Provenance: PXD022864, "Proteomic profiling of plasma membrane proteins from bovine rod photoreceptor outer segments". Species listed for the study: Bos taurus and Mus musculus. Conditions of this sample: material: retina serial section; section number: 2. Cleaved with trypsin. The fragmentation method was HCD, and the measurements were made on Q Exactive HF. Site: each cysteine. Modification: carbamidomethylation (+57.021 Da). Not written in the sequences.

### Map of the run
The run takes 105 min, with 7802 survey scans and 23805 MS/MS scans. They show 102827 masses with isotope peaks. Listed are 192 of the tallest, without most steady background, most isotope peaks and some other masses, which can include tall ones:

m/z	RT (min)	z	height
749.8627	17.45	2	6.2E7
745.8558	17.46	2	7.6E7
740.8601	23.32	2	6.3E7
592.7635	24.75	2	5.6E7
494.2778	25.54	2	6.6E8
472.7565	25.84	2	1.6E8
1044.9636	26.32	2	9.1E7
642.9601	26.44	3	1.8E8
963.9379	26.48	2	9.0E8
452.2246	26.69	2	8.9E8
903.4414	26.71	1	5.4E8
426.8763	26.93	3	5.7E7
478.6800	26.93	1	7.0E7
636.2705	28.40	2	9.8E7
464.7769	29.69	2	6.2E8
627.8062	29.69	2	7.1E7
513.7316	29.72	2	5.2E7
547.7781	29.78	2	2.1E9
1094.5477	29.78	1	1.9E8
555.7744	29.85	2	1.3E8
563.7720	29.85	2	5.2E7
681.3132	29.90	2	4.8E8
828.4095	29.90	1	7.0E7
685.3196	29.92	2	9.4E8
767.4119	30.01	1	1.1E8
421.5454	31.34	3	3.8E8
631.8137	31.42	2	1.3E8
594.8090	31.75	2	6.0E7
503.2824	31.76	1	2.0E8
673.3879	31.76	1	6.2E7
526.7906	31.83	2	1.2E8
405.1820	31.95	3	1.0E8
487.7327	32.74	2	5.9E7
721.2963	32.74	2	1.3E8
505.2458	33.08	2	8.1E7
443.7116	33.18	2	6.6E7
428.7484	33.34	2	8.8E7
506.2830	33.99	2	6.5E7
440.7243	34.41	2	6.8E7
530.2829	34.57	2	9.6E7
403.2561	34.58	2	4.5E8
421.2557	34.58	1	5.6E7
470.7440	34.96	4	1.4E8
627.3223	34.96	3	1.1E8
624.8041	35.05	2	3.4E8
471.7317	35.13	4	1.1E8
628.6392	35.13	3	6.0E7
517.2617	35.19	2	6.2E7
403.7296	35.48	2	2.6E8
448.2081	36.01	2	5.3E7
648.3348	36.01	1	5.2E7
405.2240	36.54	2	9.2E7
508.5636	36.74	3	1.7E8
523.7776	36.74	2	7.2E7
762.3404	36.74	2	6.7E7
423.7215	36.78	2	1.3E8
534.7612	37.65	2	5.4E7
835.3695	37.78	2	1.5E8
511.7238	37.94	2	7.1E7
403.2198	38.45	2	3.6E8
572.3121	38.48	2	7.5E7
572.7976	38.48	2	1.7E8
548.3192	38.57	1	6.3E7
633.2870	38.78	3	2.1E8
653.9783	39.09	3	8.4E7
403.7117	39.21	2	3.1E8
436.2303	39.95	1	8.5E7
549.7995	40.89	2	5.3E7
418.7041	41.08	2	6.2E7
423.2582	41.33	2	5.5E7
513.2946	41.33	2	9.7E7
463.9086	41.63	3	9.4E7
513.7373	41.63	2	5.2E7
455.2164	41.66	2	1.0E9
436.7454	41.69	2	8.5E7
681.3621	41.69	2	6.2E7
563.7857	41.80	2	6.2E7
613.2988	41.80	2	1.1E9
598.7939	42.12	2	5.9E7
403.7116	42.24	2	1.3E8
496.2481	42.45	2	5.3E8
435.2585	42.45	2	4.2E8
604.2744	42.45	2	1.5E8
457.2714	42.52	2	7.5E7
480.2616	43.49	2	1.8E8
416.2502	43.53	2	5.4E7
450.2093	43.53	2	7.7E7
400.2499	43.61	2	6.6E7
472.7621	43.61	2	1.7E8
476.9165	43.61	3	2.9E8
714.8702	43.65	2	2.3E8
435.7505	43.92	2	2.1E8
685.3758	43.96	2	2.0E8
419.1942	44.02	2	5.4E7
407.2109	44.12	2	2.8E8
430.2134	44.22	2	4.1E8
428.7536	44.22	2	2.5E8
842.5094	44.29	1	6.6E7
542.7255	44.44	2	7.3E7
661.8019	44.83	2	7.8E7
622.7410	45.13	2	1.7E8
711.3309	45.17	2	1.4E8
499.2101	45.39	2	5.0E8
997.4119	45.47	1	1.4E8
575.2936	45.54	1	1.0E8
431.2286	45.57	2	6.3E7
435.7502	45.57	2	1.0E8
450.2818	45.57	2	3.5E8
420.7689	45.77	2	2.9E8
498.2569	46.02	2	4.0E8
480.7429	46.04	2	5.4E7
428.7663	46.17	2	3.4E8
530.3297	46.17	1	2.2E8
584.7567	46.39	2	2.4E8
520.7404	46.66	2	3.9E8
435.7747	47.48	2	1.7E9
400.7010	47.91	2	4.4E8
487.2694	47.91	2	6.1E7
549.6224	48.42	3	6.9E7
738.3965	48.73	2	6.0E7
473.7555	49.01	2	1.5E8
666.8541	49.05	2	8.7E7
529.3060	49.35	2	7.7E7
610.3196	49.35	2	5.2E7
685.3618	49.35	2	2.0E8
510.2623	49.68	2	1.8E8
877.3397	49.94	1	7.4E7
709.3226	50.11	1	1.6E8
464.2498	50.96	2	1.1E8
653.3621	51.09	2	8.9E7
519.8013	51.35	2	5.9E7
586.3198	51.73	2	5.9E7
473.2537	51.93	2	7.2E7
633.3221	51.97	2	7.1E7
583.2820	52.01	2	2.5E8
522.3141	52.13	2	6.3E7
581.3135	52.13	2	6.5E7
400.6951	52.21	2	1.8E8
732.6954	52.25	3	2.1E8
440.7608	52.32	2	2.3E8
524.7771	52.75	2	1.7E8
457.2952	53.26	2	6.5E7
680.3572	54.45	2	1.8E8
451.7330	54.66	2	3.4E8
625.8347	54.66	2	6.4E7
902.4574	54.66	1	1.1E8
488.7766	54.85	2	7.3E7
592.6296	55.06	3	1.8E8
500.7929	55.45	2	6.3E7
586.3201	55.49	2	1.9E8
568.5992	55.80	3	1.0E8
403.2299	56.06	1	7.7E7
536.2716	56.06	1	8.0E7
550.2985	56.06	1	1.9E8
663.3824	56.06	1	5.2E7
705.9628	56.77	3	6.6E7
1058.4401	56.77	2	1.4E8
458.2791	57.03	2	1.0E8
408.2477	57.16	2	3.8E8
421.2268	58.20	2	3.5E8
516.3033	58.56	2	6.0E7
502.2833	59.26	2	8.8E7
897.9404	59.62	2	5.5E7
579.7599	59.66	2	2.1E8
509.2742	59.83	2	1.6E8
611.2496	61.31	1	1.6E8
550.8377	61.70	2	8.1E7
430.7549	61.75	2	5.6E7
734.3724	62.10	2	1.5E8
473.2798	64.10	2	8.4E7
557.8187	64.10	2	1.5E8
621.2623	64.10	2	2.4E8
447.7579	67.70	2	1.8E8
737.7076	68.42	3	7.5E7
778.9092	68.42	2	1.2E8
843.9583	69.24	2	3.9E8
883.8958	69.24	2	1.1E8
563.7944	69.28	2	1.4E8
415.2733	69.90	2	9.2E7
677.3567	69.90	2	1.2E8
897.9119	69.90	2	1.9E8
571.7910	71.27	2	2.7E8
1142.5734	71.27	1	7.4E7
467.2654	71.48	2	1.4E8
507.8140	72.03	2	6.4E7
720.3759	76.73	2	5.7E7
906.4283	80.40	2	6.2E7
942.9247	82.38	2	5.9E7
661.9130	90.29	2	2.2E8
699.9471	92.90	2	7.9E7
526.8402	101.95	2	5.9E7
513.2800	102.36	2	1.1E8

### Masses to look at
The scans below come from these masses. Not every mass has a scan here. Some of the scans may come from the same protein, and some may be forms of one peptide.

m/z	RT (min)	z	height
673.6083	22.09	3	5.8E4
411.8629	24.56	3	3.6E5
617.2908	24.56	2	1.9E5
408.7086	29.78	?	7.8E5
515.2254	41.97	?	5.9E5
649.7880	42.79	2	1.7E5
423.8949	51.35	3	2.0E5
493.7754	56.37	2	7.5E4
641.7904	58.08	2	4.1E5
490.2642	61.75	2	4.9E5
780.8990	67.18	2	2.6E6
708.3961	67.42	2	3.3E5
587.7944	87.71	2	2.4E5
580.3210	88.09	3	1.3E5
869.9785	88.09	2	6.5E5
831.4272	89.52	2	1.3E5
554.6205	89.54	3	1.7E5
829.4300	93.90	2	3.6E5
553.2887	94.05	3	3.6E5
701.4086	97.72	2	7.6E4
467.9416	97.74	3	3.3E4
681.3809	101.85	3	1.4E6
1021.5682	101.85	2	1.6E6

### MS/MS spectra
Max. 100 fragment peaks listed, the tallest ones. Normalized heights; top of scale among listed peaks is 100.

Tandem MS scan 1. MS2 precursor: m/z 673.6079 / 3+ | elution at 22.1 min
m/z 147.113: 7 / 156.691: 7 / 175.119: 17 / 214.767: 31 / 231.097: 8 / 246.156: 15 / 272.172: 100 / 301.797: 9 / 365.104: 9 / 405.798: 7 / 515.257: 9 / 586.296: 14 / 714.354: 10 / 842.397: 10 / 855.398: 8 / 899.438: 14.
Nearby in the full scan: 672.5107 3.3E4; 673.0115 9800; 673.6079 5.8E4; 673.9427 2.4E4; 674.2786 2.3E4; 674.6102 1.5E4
Peak annotations: 175.119 is y(1) +R, 272.172 is y(2) +P, 515.257 is y(4) +QD, 586.296 is y(5) +A, 714.354 is y(6) +Q, 899.438 is y(9) +GGA, 231.097 is a(2)
Candidates:
1. EEGGCGQDEGTGGAQAQDPR [0.90]

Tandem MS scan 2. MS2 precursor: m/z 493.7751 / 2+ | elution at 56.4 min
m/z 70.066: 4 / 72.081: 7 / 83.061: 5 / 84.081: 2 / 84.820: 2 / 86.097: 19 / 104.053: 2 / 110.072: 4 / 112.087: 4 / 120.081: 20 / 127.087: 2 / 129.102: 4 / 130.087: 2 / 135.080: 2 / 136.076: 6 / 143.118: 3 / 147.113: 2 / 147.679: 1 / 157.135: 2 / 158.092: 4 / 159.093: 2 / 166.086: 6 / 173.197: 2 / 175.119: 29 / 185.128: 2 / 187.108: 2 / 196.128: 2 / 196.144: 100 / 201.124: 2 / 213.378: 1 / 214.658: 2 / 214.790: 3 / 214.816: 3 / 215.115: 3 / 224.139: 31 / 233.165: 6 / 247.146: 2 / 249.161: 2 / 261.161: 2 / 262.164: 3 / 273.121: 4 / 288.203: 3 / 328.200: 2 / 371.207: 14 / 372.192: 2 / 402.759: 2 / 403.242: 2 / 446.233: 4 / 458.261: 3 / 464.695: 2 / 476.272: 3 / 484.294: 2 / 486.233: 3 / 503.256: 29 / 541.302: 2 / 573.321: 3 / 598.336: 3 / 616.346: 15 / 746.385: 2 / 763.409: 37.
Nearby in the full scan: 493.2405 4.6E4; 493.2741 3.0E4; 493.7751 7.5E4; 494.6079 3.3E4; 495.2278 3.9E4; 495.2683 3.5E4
Peak annotations: nothing assigned
Candidates: no peptide assigned

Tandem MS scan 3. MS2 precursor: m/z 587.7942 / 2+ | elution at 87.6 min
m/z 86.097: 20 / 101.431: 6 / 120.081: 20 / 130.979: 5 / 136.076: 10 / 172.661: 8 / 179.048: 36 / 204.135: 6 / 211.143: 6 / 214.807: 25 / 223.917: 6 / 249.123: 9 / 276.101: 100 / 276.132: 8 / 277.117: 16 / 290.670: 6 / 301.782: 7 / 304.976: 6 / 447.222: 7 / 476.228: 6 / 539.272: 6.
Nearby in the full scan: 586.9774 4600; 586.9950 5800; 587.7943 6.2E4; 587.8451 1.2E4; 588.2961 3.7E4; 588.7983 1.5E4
Peak annotations: 179.048 is y(1) +C, 276.101 is y(2) +P, 277.117 is b(2) +FE, 447.222 is b(4) +VA, 249.123 is a(2), 211.143 is internal-LP, 86.097 is L/I immonium, 120.081 is F immonium
Candidates:
1. FEVALLPEPC [0.80]
2. none of these [0.20]

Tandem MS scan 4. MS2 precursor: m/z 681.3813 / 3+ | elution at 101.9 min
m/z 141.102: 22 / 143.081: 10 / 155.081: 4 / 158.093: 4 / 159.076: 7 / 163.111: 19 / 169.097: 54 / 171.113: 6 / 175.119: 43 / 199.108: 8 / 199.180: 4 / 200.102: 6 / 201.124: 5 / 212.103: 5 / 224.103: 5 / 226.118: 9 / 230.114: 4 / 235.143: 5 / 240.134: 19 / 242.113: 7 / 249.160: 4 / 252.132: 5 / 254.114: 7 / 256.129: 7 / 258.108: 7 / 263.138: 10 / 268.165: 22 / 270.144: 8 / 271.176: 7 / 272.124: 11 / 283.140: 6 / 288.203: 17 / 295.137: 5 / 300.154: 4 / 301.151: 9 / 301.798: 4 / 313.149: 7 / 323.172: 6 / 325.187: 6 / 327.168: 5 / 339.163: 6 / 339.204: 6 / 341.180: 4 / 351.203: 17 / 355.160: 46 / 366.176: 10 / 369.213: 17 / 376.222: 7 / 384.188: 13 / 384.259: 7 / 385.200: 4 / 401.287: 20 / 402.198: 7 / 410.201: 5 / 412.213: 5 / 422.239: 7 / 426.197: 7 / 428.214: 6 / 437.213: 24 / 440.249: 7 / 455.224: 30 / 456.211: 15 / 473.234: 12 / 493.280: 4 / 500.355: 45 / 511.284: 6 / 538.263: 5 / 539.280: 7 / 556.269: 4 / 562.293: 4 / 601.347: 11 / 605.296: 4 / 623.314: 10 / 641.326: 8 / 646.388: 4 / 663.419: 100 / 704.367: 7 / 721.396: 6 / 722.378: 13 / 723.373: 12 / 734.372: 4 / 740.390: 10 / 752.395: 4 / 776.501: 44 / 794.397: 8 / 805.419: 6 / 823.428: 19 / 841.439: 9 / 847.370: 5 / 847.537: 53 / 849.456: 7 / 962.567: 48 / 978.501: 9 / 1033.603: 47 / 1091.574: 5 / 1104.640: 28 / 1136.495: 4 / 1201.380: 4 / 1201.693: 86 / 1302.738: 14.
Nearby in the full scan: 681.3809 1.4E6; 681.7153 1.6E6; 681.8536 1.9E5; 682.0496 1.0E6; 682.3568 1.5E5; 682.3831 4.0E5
Peak annotations: 175.119 is y(1) +R, 288.203 is y(2) +L, 401.287 is y(3) +L, 500.355 is y(4) +V, 663.419 is y(5) +Y, 776.501 is y(6) +L, 847.537 is y(7) +A, 962.567 is y(8) +D, 1033.603 is y(9) +A, 1104.640 is y(10) +A, 1201.693 is y(11) +P, 601.347 is y(11)(2+), 1302.738 is y(12) +T, 143.081 is b(2) +AA, 200.102 is b(3) +G, 301.151 is b(4) +T, 402.198 is b(5) +T, 473.234 is b(6) +A, 641.326 is b(8) +PA, 740.390 is b(9) +V, 841.439 is b(10) +T, 158.093 is y(1)-NH3, 271.176 is y(2)-NH3, 384.259 is y(3)-NH3, 646.388 is y(5)-NH3, 283.140 is b(4)-H2O, 384.188 is b(5)-H2O, 455.224 is b(6)-H2O, 623.314 is b(8)-H2O, 722.378 is b(9)-H2O, 823.428 is b(10)-H2O, 141.102 is internal-AP-CO, 159.076 is internal-GT, 169.097 is internal-AP, 171.113 is internal-AV, 199.108 is internal-TP, 201.124 is internal-VT, 212.103 is internal-AGT-H2O, 230.114 is internal-AGT, 235.143 is internal-YV-CO, 240.134 is internal-APA, 252.132 is internal-TAP-H2O, 258.108 is internal-AAD, 263.138 is internal-YV, 268.165 is internal-PAV, 270.144 is internal-TAP, 300.154 is internal-DAL, 339.204 is internal-APAV, 341.180 is internal-TAPA, 355.160 is internal-PAAD, 369.213 is internal-PAVT, 376.222 is internal-LYV, 426.197 is internal-PAADA, 539.280 is internal-PAADAL
Candidates:
1. AAGTTAPAVTPAADALYVLLR [0.99]

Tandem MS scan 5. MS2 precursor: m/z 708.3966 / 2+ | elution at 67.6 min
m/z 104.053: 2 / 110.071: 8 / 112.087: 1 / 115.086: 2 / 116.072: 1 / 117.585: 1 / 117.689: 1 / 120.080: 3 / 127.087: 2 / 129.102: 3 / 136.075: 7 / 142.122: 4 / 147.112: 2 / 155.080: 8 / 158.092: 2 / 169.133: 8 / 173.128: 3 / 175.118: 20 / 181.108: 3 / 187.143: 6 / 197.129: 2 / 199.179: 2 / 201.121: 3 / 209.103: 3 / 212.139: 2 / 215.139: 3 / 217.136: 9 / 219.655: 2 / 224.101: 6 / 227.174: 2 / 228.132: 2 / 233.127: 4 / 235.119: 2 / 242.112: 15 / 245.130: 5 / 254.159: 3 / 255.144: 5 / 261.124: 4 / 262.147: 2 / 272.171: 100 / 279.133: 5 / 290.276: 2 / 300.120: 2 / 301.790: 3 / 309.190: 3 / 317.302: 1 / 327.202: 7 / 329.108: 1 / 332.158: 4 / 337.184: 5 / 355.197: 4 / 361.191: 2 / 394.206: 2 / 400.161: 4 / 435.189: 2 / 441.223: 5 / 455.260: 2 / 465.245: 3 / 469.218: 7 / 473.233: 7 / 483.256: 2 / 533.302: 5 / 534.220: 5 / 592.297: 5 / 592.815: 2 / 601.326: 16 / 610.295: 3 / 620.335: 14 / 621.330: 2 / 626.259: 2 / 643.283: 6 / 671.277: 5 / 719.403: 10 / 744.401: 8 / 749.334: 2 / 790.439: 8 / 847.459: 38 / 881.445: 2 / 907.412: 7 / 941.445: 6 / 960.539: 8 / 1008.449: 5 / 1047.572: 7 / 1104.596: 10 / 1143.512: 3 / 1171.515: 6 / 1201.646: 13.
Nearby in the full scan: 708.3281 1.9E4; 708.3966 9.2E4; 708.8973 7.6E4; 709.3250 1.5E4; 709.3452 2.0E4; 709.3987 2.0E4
Peak annotations: 175.118 is y(1) +R, 262.147 is y(2) +S, 533.302 is y(5) +SAL, 620.335 is y(6) +S, 719.403 is y(7) +V, 790.439 is y(8) +A, 847.459 is y(9) +G, 960.539 is y(10) +L, 1047.572 is y(11) +S, 1104.596 is y(12) +G, 1201.646 is y(13) +P, 601.326 is y(13)(2+), 215.139 is b(2) +LT, 158.092 is y(1)-NH3, 592.815 is y(13)-NH3(2+), 197.129 is b(2)-H2O, 187.143 is a(2), 224.101 is internal-PGS-H2O, 228.132 is internal-GAV, 242.112 is internal-PGS, 355.197 is internal-PGSL, 483.256 is internal-PGSLGA, 112.087 is R-NH3 immonium
Candidates:
1. LTPGSLGAVSSALSR [0.99]

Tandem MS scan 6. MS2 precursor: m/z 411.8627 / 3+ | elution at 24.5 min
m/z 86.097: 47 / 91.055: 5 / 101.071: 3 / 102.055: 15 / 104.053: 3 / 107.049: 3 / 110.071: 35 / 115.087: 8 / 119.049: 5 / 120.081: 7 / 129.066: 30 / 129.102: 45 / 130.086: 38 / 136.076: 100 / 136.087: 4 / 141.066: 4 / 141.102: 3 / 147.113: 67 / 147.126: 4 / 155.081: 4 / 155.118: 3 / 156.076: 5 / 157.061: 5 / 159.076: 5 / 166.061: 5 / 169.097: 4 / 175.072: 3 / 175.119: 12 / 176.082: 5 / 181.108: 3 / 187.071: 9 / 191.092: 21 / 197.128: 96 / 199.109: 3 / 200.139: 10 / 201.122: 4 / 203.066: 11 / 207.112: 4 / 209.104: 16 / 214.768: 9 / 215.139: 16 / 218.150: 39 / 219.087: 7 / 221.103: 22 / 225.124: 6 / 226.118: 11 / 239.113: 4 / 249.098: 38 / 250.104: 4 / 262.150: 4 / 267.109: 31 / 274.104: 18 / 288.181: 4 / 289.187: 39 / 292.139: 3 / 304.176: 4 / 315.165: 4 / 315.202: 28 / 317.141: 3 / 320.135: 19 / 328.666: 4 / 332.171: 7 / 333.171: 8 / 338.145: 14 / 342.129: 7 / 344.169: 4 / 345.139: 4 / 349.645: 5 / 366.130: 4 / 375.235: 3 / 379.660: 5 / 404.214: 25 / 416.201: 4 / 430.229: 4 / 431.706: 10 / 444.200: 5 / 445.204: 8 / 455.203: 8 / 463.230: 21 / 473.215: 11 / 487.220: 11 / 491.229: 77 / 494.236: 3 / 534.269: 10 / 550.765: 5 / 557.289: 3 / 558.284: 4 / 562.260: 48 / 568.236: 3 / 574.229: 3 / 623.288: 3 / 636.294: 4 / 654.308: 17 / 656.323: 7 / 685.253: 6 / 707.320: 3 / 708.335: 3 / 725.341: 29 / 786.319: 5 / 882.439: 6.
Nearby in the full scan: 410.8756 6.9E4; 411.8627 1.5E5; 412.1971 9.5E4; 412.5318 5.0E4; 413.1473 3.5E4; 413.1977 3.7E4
Peak annotations: 147.113 is y(1) +K, 218.150 is y(2) +A, 289.187 is y(3) +A, 404.214 is y(4) +D, 654.308 is y(6) +YS, 725.341 is y(7) +A, 431.706 is y(8)(2+) +H, 129.102 is y(1)-H2O, 130.086 is y(1)-NH3, 200.139 is y(2)-H2O, 201.122 is y(2)-NH3, 636.294 is y(6)-H2O, 487.220 is y(9)-H2O(2+), 225.124 is b(2)-H2O, 491.229 is b(4)-H2O, 562.260 is b(5)-H2O, 102.055 is a(1), 215.139 is a(2), 159.076 is internal-DA-CO, 175.072 is internal-SD-CO, 181.108 is internal-HA-CO, 187.071 is internal-DA, 203.066 is internal-SD, 209.104 is internal-HA, 239.113 is internal-EH-CO, 249.098 is internal-EH-H2O, 267.109 is internal-EH, 274.104 is internal-SDA, 320.135 is internal-EHA-H2O, 338.145 is internal-EHA, 345.139 is internal-SDAA, 366.130 is internal-YSD, 86.097 is L/I immonium, 110.071 is H immonium, 136.076 is Y immonium
Candidates:
1. EIEHAYSDAAK [0.99]

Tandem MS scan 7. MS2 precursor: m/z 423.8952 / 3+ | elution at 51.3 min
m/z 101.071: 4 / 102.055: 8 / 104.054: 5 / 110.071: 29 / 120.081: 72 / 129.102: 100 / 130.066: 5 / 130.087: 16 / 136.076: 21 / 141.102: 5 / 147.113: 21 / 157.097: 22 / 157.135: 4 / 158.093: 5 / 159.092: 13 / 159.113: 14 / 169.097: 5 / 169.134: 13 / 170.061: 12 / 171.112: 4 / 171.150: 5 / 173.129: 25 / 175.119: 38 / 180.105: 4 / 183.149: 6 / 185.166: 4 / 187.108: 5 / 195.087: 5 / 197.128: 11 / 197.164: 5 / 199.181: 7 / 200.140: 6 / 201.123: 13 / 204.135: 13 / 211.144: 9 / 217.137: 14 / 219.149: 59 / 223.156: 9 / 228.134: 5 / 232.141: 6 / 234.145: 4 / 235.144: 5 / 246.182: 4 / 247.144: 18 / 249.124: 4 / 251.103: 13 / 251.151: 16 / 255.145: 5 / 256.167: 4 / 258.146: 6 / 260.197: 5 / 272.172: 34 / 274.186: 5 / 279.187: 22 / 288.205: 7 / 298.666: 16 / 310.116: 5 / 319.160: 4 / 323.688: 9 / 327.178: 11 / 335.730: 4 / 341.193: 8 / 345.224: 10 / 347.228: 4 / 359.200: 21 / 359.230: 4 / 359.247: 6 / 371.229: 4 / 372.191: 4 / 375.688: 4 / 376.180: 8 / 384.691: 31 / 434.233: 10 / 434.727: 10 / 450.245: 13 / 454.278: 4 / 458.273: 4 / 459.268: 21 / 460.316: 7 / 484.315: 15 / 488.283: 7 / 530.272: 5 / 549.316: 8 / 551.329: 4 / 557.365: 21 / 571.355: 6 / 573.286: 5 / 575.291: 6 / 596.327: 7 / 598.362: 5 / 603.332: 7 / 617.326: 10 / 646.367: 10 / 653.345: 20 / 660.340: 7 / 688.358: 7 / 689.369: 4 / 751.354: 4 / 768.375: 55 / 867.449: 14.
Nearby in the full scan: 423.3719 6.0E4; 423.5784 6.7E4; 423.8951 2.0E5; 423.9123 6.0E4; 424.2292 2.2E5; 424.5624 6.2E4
Peak annotations: 175.119 is y(1) +R, 232.141 is y(2) +G, 345.224 is y(3) +L, 459.268 is y(4) +N, 596.327 is y(5) +H, 298.666 is y(5)(2+), 653.345 is y(6) +G, 327.178 is y(6)(2+), 768.375 is y(7) +N[Deamidated], 384.691 is y(7)(2+), 867.449 is y(8) +V, 157.097 is b(2) +GV, 256.167 is b(3) +V, 617.326 is b(6) +FVN[Deamidated], 158.093 is y(1)-NH3, 751.354 is y(7)-NH3, 376.180 is y(7)-NH3(2+), 129.102 is a(2), 171.112 is internal-LG, 195.087 is internal-GH, 200.140 is internal-NL-CO, 219.149 is internal-VF-CO, 228.134 is internal-NL, 247.144 is internal-VF, 310.116 is internal-N[Deamidated]GH, 110.071 is H immonium, 120.081 is F immonium
Candidates:
1. GVVFVN[Deamidated]GHNLGR [0.99]

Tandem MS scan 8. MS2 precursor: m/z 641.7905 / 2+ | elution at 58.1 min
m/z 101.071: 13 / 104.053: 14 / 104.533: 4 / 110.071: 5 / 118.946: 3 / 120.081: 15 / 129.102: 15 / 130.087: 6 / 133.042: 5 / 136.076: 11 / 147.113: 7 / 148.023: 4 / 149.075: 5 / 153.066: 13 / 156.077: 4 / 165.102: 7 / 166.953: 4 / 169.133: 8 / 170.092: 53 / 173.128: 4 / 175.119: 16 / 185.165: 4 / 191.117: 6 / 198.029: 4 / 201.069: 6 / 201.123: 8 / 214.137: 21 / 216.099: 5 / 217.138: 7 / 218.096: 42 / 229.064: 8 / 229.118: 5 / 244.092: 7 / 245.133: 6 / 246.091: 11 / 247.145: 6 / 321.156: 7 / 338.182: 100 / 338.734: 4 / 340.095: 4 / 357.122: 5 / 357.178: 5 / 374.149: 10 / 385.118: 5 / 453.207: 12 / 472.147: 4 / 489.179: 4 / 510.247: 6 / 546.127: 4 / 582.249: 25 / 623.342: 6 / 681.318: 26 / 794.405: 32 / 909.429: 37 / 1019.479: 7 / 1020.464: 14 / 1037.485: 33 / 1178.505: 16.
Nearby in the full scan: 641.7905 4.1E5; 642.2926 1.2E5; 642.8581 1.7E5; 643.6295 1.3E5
Peak annotations: 175.119 is y(1) +R, 338.182 is y(2) +Y, 453.207 is y(3) +D, 582.249 is y(4) +E, 681.318 is y(5) +V, 794.405 is y(6) +L, 909.429 is y(7) +D, 1037.485 is y(8) +Q, 246.091 is b(2) +NM, 374.149 is b(3) +Q, 489.179 is b(4) +D, 321.156 is y(2)-NH3, 1019.479 is y(8)-H2O, 1020.464 is y(8)-NH3, 510.247 is y(8)-H2O(2+), 229.064 is b(2)-NH3, 357.122 is b(3)-NH3, 472.147 is b(4)-NH3, 218.096 is a(2), 201.123 is internal-DL-CO, 216.099 is internal-QD-CO, 229.118 is internal-DL, 244.092 is internal-QD, 357.178 is internal-QDL, 101.071 is Q immonium, 104.053 is M immonium, 136.076 is Y immonium
Candidates:
1. NMQDLVEDYR [0.99]

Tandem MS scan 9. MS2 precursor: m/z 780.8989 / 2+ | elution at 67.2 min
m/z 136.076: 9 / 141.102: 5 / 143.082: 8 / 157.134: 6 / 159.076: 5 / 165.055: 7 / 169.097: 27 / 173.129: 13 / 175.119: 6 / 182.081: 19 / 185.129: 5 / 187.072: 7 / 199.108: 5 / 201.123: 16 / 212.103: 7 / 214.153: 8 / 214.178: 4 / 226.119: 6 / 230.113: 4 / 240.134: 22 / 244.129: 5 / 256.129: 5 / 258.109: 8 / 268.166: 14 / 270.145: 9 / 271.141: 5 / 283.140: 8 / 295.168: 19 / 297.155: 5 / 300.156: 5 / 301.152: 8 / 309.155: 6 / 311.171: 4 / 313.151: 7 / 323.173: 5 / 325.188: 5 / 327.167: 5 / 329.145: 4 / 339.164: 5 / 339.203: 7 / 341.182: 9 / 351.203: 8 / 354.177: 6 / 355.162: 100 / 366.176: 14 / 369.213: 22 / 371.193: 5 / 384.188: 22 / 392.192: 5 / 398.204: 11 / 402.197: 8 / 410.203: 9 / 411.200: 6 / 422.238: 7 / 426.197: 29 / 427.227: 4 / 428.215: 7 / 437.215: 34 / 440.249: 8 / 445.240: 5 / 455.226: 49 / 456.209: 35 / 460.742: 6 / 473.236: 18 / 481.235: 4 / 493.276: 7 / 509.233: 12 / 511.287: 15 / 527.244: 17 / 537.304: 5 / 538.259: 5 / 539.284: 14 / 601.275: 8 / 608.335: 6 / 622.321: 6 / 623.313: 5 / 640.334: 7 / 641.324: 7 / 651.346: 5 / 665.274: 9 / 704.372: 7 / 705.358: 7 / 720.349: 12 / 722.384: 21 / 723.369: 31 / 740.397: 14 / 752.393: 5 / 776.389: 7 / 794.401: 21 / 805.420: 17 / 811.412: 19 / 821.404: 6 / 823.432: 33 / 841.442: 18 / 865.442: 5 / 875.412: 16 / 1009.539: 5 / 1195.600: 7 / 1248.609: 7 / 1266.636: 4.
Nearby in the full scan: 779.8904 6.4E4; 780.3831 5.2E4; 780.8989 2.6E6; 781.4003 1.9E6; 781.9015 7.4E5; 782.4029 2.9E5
Relative to scan 4, the neutral mass is about 481.34 Da lighter. The peaks in common include that scan's b(2), b(4), b(5), b(6), b(8), b(9) and b(10). Shifted by that mass: scan 4's y(5) to 182.081 (y(1) here), y(6) to 295.168 (y(2) here), y(8) to 481.235 (y(4) here), y(10) to 623.313 (y(6) here), y(11) to 720.349 (y(7) here).
Peak annotations: 182.081 is y(1) +Y, 295.168 is y(2) +L, 481.235 is y(4) +DA, 623.313 is y(6) +AA, 720.349 is y(7) +P, 821.404 is y(8) +T, 143.082 is b(2) +AA, 301.152 is b(4) +GT, 402.197 is b(5) +T, 473.236 is b(6) +A, 641.324 is b(8) +PA, 740.397 is b(9) +V, 841.442 is b(10) +T, 1009.539 is b(12) +PA, 1195.600 is b(14) +AD, 1266.636 is b(15) +A, 283.140 is b(4)-H2O, 384.188 is b(5)-H2O, 455.226 is b(6)-H2O, 722.384 is b(9)-H2O, 823.432 is b(10)-H2O, 1248.609 is b(15)-H2O, 445.240 is a(6), 212.103 is internal-AGT-H2O, 230.113 is internal-AGT, 240.134 is internal-APA, 258.109 is internal-AAD, 268.166 is internal-PAV, 270.145 is internal-TAP, 300.156 is internal-DAL, 329.145 is internal-AADA, 339.203 is internal-APAV, 341.182 is internal-TAPA, 355.162 is internal-PAAD, 369.213 is internal-PAVT, 371.193 is internal-TTAP, 426.197 is internal-PAADA, 537.304 is internal-PAVTPA, 539.284 is internal-PAADAL, 136.076 is Y immonium
Candidates:
1. AAGTTAPAVTPAADALY [0.99]

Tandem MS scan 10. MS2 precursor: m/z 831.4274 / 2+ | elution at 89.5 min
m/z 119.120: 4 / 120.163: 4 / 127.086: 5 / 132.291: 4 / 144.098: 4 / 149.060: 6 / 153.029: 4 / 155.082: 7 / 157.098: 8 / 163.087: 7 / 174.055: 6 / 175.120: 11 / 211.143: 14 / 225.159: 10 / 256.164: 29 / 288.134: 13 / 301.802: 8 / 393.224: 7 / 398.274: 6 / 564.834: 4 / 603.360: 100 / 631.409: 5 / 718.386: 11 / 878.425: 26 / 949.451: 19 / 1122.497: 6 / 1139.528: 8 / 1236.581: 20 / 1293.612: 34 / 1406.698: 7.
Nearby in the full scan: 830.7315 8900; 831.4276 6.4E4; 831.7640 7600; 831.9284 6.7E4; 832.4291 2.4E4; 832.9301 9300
Peak annotations: 175.120 is y(1) +R, 393.224 is y(3) +FA, 603.360 is y(5) +PI, 718.386 is y(6) +D, 878.425 is y(7) +C, 949.451 is y(8) +A, 1139.528 is y(9) +W[Trp->Kynurenin], 1236.581 is y(10) +P, 1293.612 is y(11) +G, 1406.698 is y(12) +L, 157.098 is b(2) +VG, 256.164 is b(3) +V, 1122.497 is y(9)-NH3, 127.086 is internal-GP-CO, 155.082 is internal-GP, 211.143 is internal-PI, 288.134 is internal-PW[Trp->Kynurenin]
Candidates:
1. VGVLGPW[Trp->Kynurenin]ACDPIFAR [0.90]

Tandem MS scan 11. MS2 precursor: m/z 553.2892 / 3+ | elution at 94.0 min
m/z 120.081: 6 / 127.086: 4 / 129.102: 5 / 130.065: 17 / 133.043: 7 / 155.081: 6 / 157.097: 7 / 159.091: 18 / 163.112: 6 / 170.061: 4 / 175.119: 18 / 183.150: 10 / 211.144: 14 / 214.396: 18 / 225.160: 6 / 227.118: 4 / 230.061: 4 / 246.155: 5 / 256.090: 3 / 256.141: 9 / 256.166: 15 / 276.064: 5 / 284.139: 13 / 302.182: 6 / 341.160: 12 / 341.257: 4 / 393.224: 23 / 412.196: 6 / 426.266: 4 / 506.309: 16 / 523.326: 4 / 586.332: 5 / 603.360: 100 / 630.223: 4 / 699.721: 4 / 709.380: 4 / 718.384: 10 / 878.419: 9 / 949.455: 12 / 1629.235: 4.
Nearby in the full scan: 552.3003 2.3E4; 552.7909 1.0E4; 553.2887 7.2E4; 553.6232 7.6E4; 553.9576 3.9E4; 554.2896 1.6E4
Compared with scan 10, the neutral mass is about 3.99 Da lighter. The peaks in common include that scan's b(2), b(3), y(1), y(3), y(5), y(6), y(7) and y(8).
Peak annotations: 175.119 is y(1) +R, 246.155 is y(2) +A, 393.224 is y(3) +F, 506.309 is y(4) +I, 603.360 is y(5) +P, 302.182 is y(5)(2+), 718.384 is y(6) +D, 878.419 is y(7) +C, 949.455 is y(8) +A, 157.097 is b(2) +VG, 256.166 is b(3) +V, 426.266 is b(5) +LG, 523.326 is b(6) +P, 586.332 is y(5)-NH3, 129.102 is a(2), 127.086 is internal-GP-CO, 155.081 is internal-GP, 183.150 is internal-PI-CO, 211.144 is internal-PI, 276.064 is internal-CD, 284.139 is internal-PW, 341.160 is internal-GPW, 412.196 is internal-GPWA, 120.081 is F immonium, 133.043 is C(cam) immonium, 159.091 is W immonium
Candidates:
1. VGVLGPWACDPIFAR [0.99]

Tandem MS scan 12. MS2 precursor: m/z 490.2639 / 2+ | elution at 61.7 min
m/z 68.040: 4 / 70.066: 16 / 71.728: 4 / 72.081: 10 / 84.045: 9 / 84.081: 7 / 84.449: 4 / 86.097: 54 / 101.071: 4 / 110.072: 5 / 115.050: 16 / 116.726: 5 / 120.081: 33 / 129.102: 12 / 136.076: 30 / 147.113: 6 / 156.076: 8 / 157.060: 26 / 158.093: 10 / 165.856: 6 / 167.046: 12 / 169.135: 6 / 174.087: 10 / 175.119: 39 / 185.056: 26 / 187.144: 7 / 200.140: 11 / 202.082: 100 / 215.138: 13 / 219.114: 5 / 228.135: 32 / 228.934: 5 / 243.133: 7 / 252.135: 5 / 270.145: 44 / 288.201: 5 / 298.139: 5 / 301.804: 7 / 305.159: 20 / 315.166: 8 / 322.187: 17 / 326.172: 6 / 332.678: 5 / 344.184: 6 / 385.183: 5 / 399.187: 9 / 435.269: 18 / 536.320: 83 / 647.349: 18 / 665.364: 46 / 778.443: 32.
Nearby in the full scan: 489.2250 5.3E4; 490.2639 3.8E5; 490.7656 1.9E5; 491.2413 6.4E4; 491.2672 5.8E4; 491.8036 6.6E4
Peak annotations: 175.119 is y(1) +R, 322.187 is y(2) +F, 435.269 is y(3) +I, 536.320 is y(4) +T, 665.364 is y(5) +E, 778.443 is y(6) +L, 202.082 is b(2) +SN, 315.166 is b(3) +L, 158.093 is y(1)-NH3, 305.159 is y(2)-NH3, 647.349 is y(5)-H2O, 185.056 is b(2)-NH3, 298.139 is b(3)-NH3, 174.087 is a(2), 187.144 is internal-TI-CO, 200.140 is internal-NL-CO, 215.138 is internal-TI, 228.135 is internal-NL, 243.133 is internal-LE, 84.045 is E-H2O immonium, 86.097 is L/I immonium, 120.081 is F immonium
Candidates:
1. SNLETIFR [0.99]

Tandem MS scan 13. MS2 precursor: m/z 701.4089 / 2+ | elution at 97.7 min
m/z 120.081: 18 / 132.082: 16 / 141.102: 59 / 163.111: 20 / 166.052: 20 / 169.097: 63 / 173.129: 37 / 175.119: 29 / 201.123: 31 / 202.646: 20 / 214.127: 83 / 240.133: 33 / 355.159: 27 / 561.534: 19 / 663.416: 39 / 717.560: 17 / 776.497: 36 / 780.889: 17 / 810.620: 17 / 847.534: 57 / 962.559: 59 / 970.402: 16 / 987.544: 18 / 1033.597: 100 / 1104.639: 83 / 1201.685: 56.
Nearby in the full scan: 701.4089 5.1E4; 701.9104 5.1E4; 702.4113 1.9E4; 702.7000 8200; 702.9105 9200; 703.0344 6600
Compared with scan 4, the neutral mass is about 640.32 Da lighter. The peaks in common include that scan's y(1), y(5), y(6), y(7), y(8), y(9), y(10) and y(11). Shifted by that mass: scan 4's b(10) to 201.123 (b(2) here).
Peak annotations: 175.119 is y(1) +R, 663.416 is y(5), 776.497 is y(6) +L, 847.534 is y(7) +A, 962.559 is y(8) +D, 1033.597 is y(9) +A, 1104.639 is y(10) +A, 1201.685 is y(11) +P, 201.123 is b(2) +VT, 173.129 is a(2), 141.102 is internal-PA-CO, 169.097 is internal-PA, 240.133 is internal-PAA, 355.159 is internal-PAAD
Candidates:
1. VTPAADALYVLLR [0.99]

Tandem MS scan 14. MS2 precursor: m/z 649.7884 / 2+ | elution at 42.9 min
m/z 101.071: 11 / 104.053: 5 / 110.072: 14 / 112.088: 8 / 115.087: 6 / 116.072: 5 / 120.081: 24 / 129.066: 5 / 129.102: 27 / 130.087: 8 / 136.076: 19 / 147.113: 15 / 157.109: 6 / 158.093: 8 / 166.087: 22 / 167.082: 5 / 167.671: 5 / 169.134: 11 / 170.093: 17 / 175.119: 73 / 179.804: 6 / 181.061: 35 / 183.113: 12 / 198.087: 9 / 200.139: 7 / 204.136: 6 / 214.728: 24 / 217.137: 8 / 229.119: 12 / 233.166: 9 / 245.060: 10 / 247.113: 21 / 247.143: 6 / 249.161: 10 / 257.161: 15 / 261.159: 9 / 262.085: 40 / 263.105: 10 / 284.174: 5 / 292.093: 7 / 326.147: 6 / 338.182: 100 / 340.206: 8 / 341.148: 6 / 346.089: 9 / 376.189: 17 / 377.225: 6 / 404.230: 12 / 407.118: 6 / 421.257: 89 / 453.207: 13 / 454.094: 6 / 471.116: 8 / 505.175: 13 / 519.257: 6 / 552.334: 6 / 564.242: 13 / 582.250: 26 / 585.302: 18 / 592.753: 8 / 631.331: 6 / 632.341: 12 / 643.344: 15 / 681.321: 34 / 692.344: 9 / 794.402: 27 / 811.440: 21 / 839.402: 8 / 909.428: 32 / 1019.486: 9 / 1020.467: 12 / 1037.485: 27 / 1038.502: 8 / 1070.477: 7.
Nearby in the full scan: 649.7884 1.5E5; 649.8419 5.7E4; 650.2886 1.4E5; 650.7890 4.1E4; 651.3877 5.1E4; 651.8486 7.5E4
Relative to scan 8, this peptide measures about 16.00 Da heavier. Shared peaks include scan 8's y(1), y(2), y(3), y(4), y(5), y(6), y(7) and y(8). Moved by the same mass: that scan's b(2) to 262.085, b(4) to 505.175.
Peak annotations: 175.119 is y(1) +R, 338.182 is y(2) +Y, 453.207 is y(3) +D, 582.250 is y(4) +E, 681.321 is y(5) +V, 794.402 is y(6) +L, 909.428 is y(7) +D, 1037.485 is y(8) +Q, 262.085 is b(2) +NM[Oxidation], 505.175 is b(4) +QD, 157.109 is y(1)-H2O, 158.093 is y(1)-NH3, 564.242 is y(4)-H2O, 1019.486 is y(8)-H2O, 1020.467 is y(8)-NH3, 198.087 is b(2)-CH4SO, 245.060 is b(2)-NH3, 326.147 is b(3)-CH4SO, 229.119 is internal-DL, 101.071 is Q immonium, 104.053 is M immonium, 112.088 is R-NH3 immonium, 136.076 is Y immonium
Candidates:
1. NM[Oxidation]QDLVEDYR [0.99]

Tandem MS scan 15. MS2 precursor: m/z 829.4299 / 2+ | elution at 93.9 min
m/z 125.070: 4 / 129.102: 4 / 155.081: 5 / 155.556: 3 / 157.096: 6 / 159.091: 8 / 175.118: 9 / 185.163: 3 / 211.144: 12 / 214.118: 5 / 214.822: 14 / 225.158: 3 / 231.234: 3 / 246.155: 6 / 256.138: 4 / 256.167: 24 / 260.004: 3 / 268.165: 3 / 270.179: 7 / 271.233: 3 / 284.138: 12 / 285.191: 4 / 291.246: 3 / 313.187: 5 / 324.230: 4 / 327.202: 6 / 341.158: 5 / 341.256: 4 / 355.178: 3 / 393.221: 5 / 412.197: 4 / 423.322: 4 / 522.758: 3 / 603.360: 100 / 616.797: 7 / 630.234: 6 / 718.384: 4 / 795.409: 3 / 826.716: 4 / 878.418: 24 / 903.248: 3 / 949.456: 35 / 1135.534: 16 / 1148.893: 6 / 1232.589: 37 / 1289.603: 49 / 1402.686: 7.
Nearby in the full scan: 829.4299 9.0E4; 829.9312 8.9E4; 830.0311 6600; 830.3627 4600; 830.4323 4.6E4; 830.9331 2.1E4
Same neutral mass as scan 11, in a different charge state and at about the same time. Shared peaks include that scan's b(3), y(1), y(2), y(3), y(5), y(6), y(7) and y(8).
Peak annotations: 175.118 is y(1) +R, 246.155 is y(2) +A, 393.221 is y(3) +F, 603.360 is y(5) +PI, 718.384 is y(6) +D, 878.418 is y(7) +C, 949.456 is y(8) +A, 1135.534 is y(9) +W, 1232.589 is y(10) +P, 616.797 is y(10)(2+), 1289.603 is y(11) +G, 1402.686 is y(12) +L, 157.096 is b(2) +VG, 256.167 is b(3) +V, 129.102 is a(2), 155.081 is internal-GP, 211.144 is internal-PI, 268.165 is internal-LGP, 270.179 is internal-GVL, 284.138 is internal-PW, 327.202 is internal-GVLG, 341.158 is internal-GPW, 355.178 is internal-PWA, 412.197 is internal-GPWA, 630.234 is internal-PWACD, 159.091 is W immonium
Candidates:
1. VGVLGPWACDPIFAR [0.99]

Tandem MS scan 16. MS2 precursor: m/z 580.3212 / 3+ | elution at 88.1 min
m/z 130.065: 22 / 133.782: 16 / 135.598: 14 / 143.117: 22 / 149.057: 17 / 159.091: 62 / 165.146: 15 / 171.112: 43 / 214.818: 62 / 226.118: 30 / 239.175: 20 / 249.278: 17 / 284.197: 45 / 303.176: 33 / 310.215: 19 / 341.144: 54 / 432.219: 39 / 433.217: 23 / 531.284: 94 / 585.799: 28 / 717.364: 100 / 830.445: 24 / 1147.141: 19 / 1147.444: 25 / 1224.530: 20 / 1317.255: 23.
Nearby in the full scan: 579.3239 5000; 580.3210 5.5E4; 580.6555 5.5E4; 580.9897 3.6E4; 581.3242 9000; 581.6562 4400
Peak annotations: 303.176 is y(3) +AGR, 432.219 is y(4) +E, 531.284 is y(5) +V, 717.364 is y(6) +W, 830.445 is y(7) +L, 585.799 is y(10)(2+) +PQD, 171.112 is b(2) +VA, 284.197 is b(3) +L, 143.117 is a(2), 226.118 is internal-PQ, 341.144 is internal-PQD, 159.091 is W immonium
Candidates:
1. VALITAPQDLWVEAGR [0.99]

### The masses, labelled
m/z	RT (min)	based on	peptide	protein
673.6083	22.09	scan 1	EEGGCGQDEGTGGAQAQDPR	Clic6
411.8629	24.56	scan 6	EIEHAYSDAAK	Clic6
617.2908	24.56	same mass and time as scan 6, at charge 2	EIEHAYSDAAK	Clic6
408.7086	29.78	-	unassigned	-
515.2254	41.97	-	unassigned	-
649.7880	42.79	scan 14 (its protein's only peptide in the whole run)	NM[Oxidation]QDLVEDYR	KRT1 (or a close relative) (rests on one peptide)
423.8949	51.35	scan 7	GVVFVN[Deamidated]GHNLGR	Glb1l2
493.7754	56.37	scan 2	unassigned	-
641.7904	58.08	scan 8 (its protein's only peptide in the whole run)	NMQDLVEDYR	KRT1 (or a close relative) (rests on one peptide)
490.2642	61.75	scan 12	SNLETIFR	Ppef2
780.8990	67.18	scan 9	AAGTTAPAVTPAADALY	Gucy2e
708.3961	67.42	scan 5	LTPGSLGAVSSALSR	Gucy2e
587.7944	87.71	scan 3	FEVALLPEPC (uncertain)	Gucy2e (or a close relative), if the peptide is right
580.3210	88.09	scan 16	VALITAPQDLWVEAGR	Gucy2e
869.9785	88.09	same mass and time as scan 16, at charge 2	VALITAPQDLWVEAGR	Gucy2e
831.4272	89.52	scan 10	VGVLGPW[Trp->Kynurenin]ACDPIFAR	Gucy2e (or a close relative)
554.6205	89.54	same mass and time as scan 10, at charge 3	VGVLGPW[Trp->Kynurenin]ACDPIFAR	Gucy2e (or a close relative)
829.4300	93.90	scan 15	VGVLGPWACDPIFAR	Gucy2e (or a close relative)
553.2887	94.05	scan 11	VGVLGPWACDPIFAR	Gucy2e (or a close relative)
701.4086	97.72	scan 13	VTPAADALYVLLR	Gucy2e
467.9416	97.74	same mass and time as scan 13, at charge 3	VTPAADALYVLLR	Gucy2e
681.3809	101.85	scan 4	AAGTTAPAVTPAADALYVLLR	Gucy2e
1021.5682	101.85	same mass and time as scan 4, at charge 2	AAGTTAPAVTPAADALYVLLR	Gucy2e

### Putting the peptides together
- Scans 1 and 6: 2 peptides of Chloride intracellular channel protein 6 (Clic6, Q8BHB9). These scans cover residues 62-81 and 583-593 of its 596 residues.
- Scans 4, 5, 9, 10, 11, 13, 15 and 16: 6 peptides of Retinal guanylyl cyclase 1 (Gucy2e, P52785). These scans cover residues 59-73, 109-123, 160-180 and 187-202 of its 1108 residues. 1 of the peptides could also come from a close relative. Scan 3 may belong here too.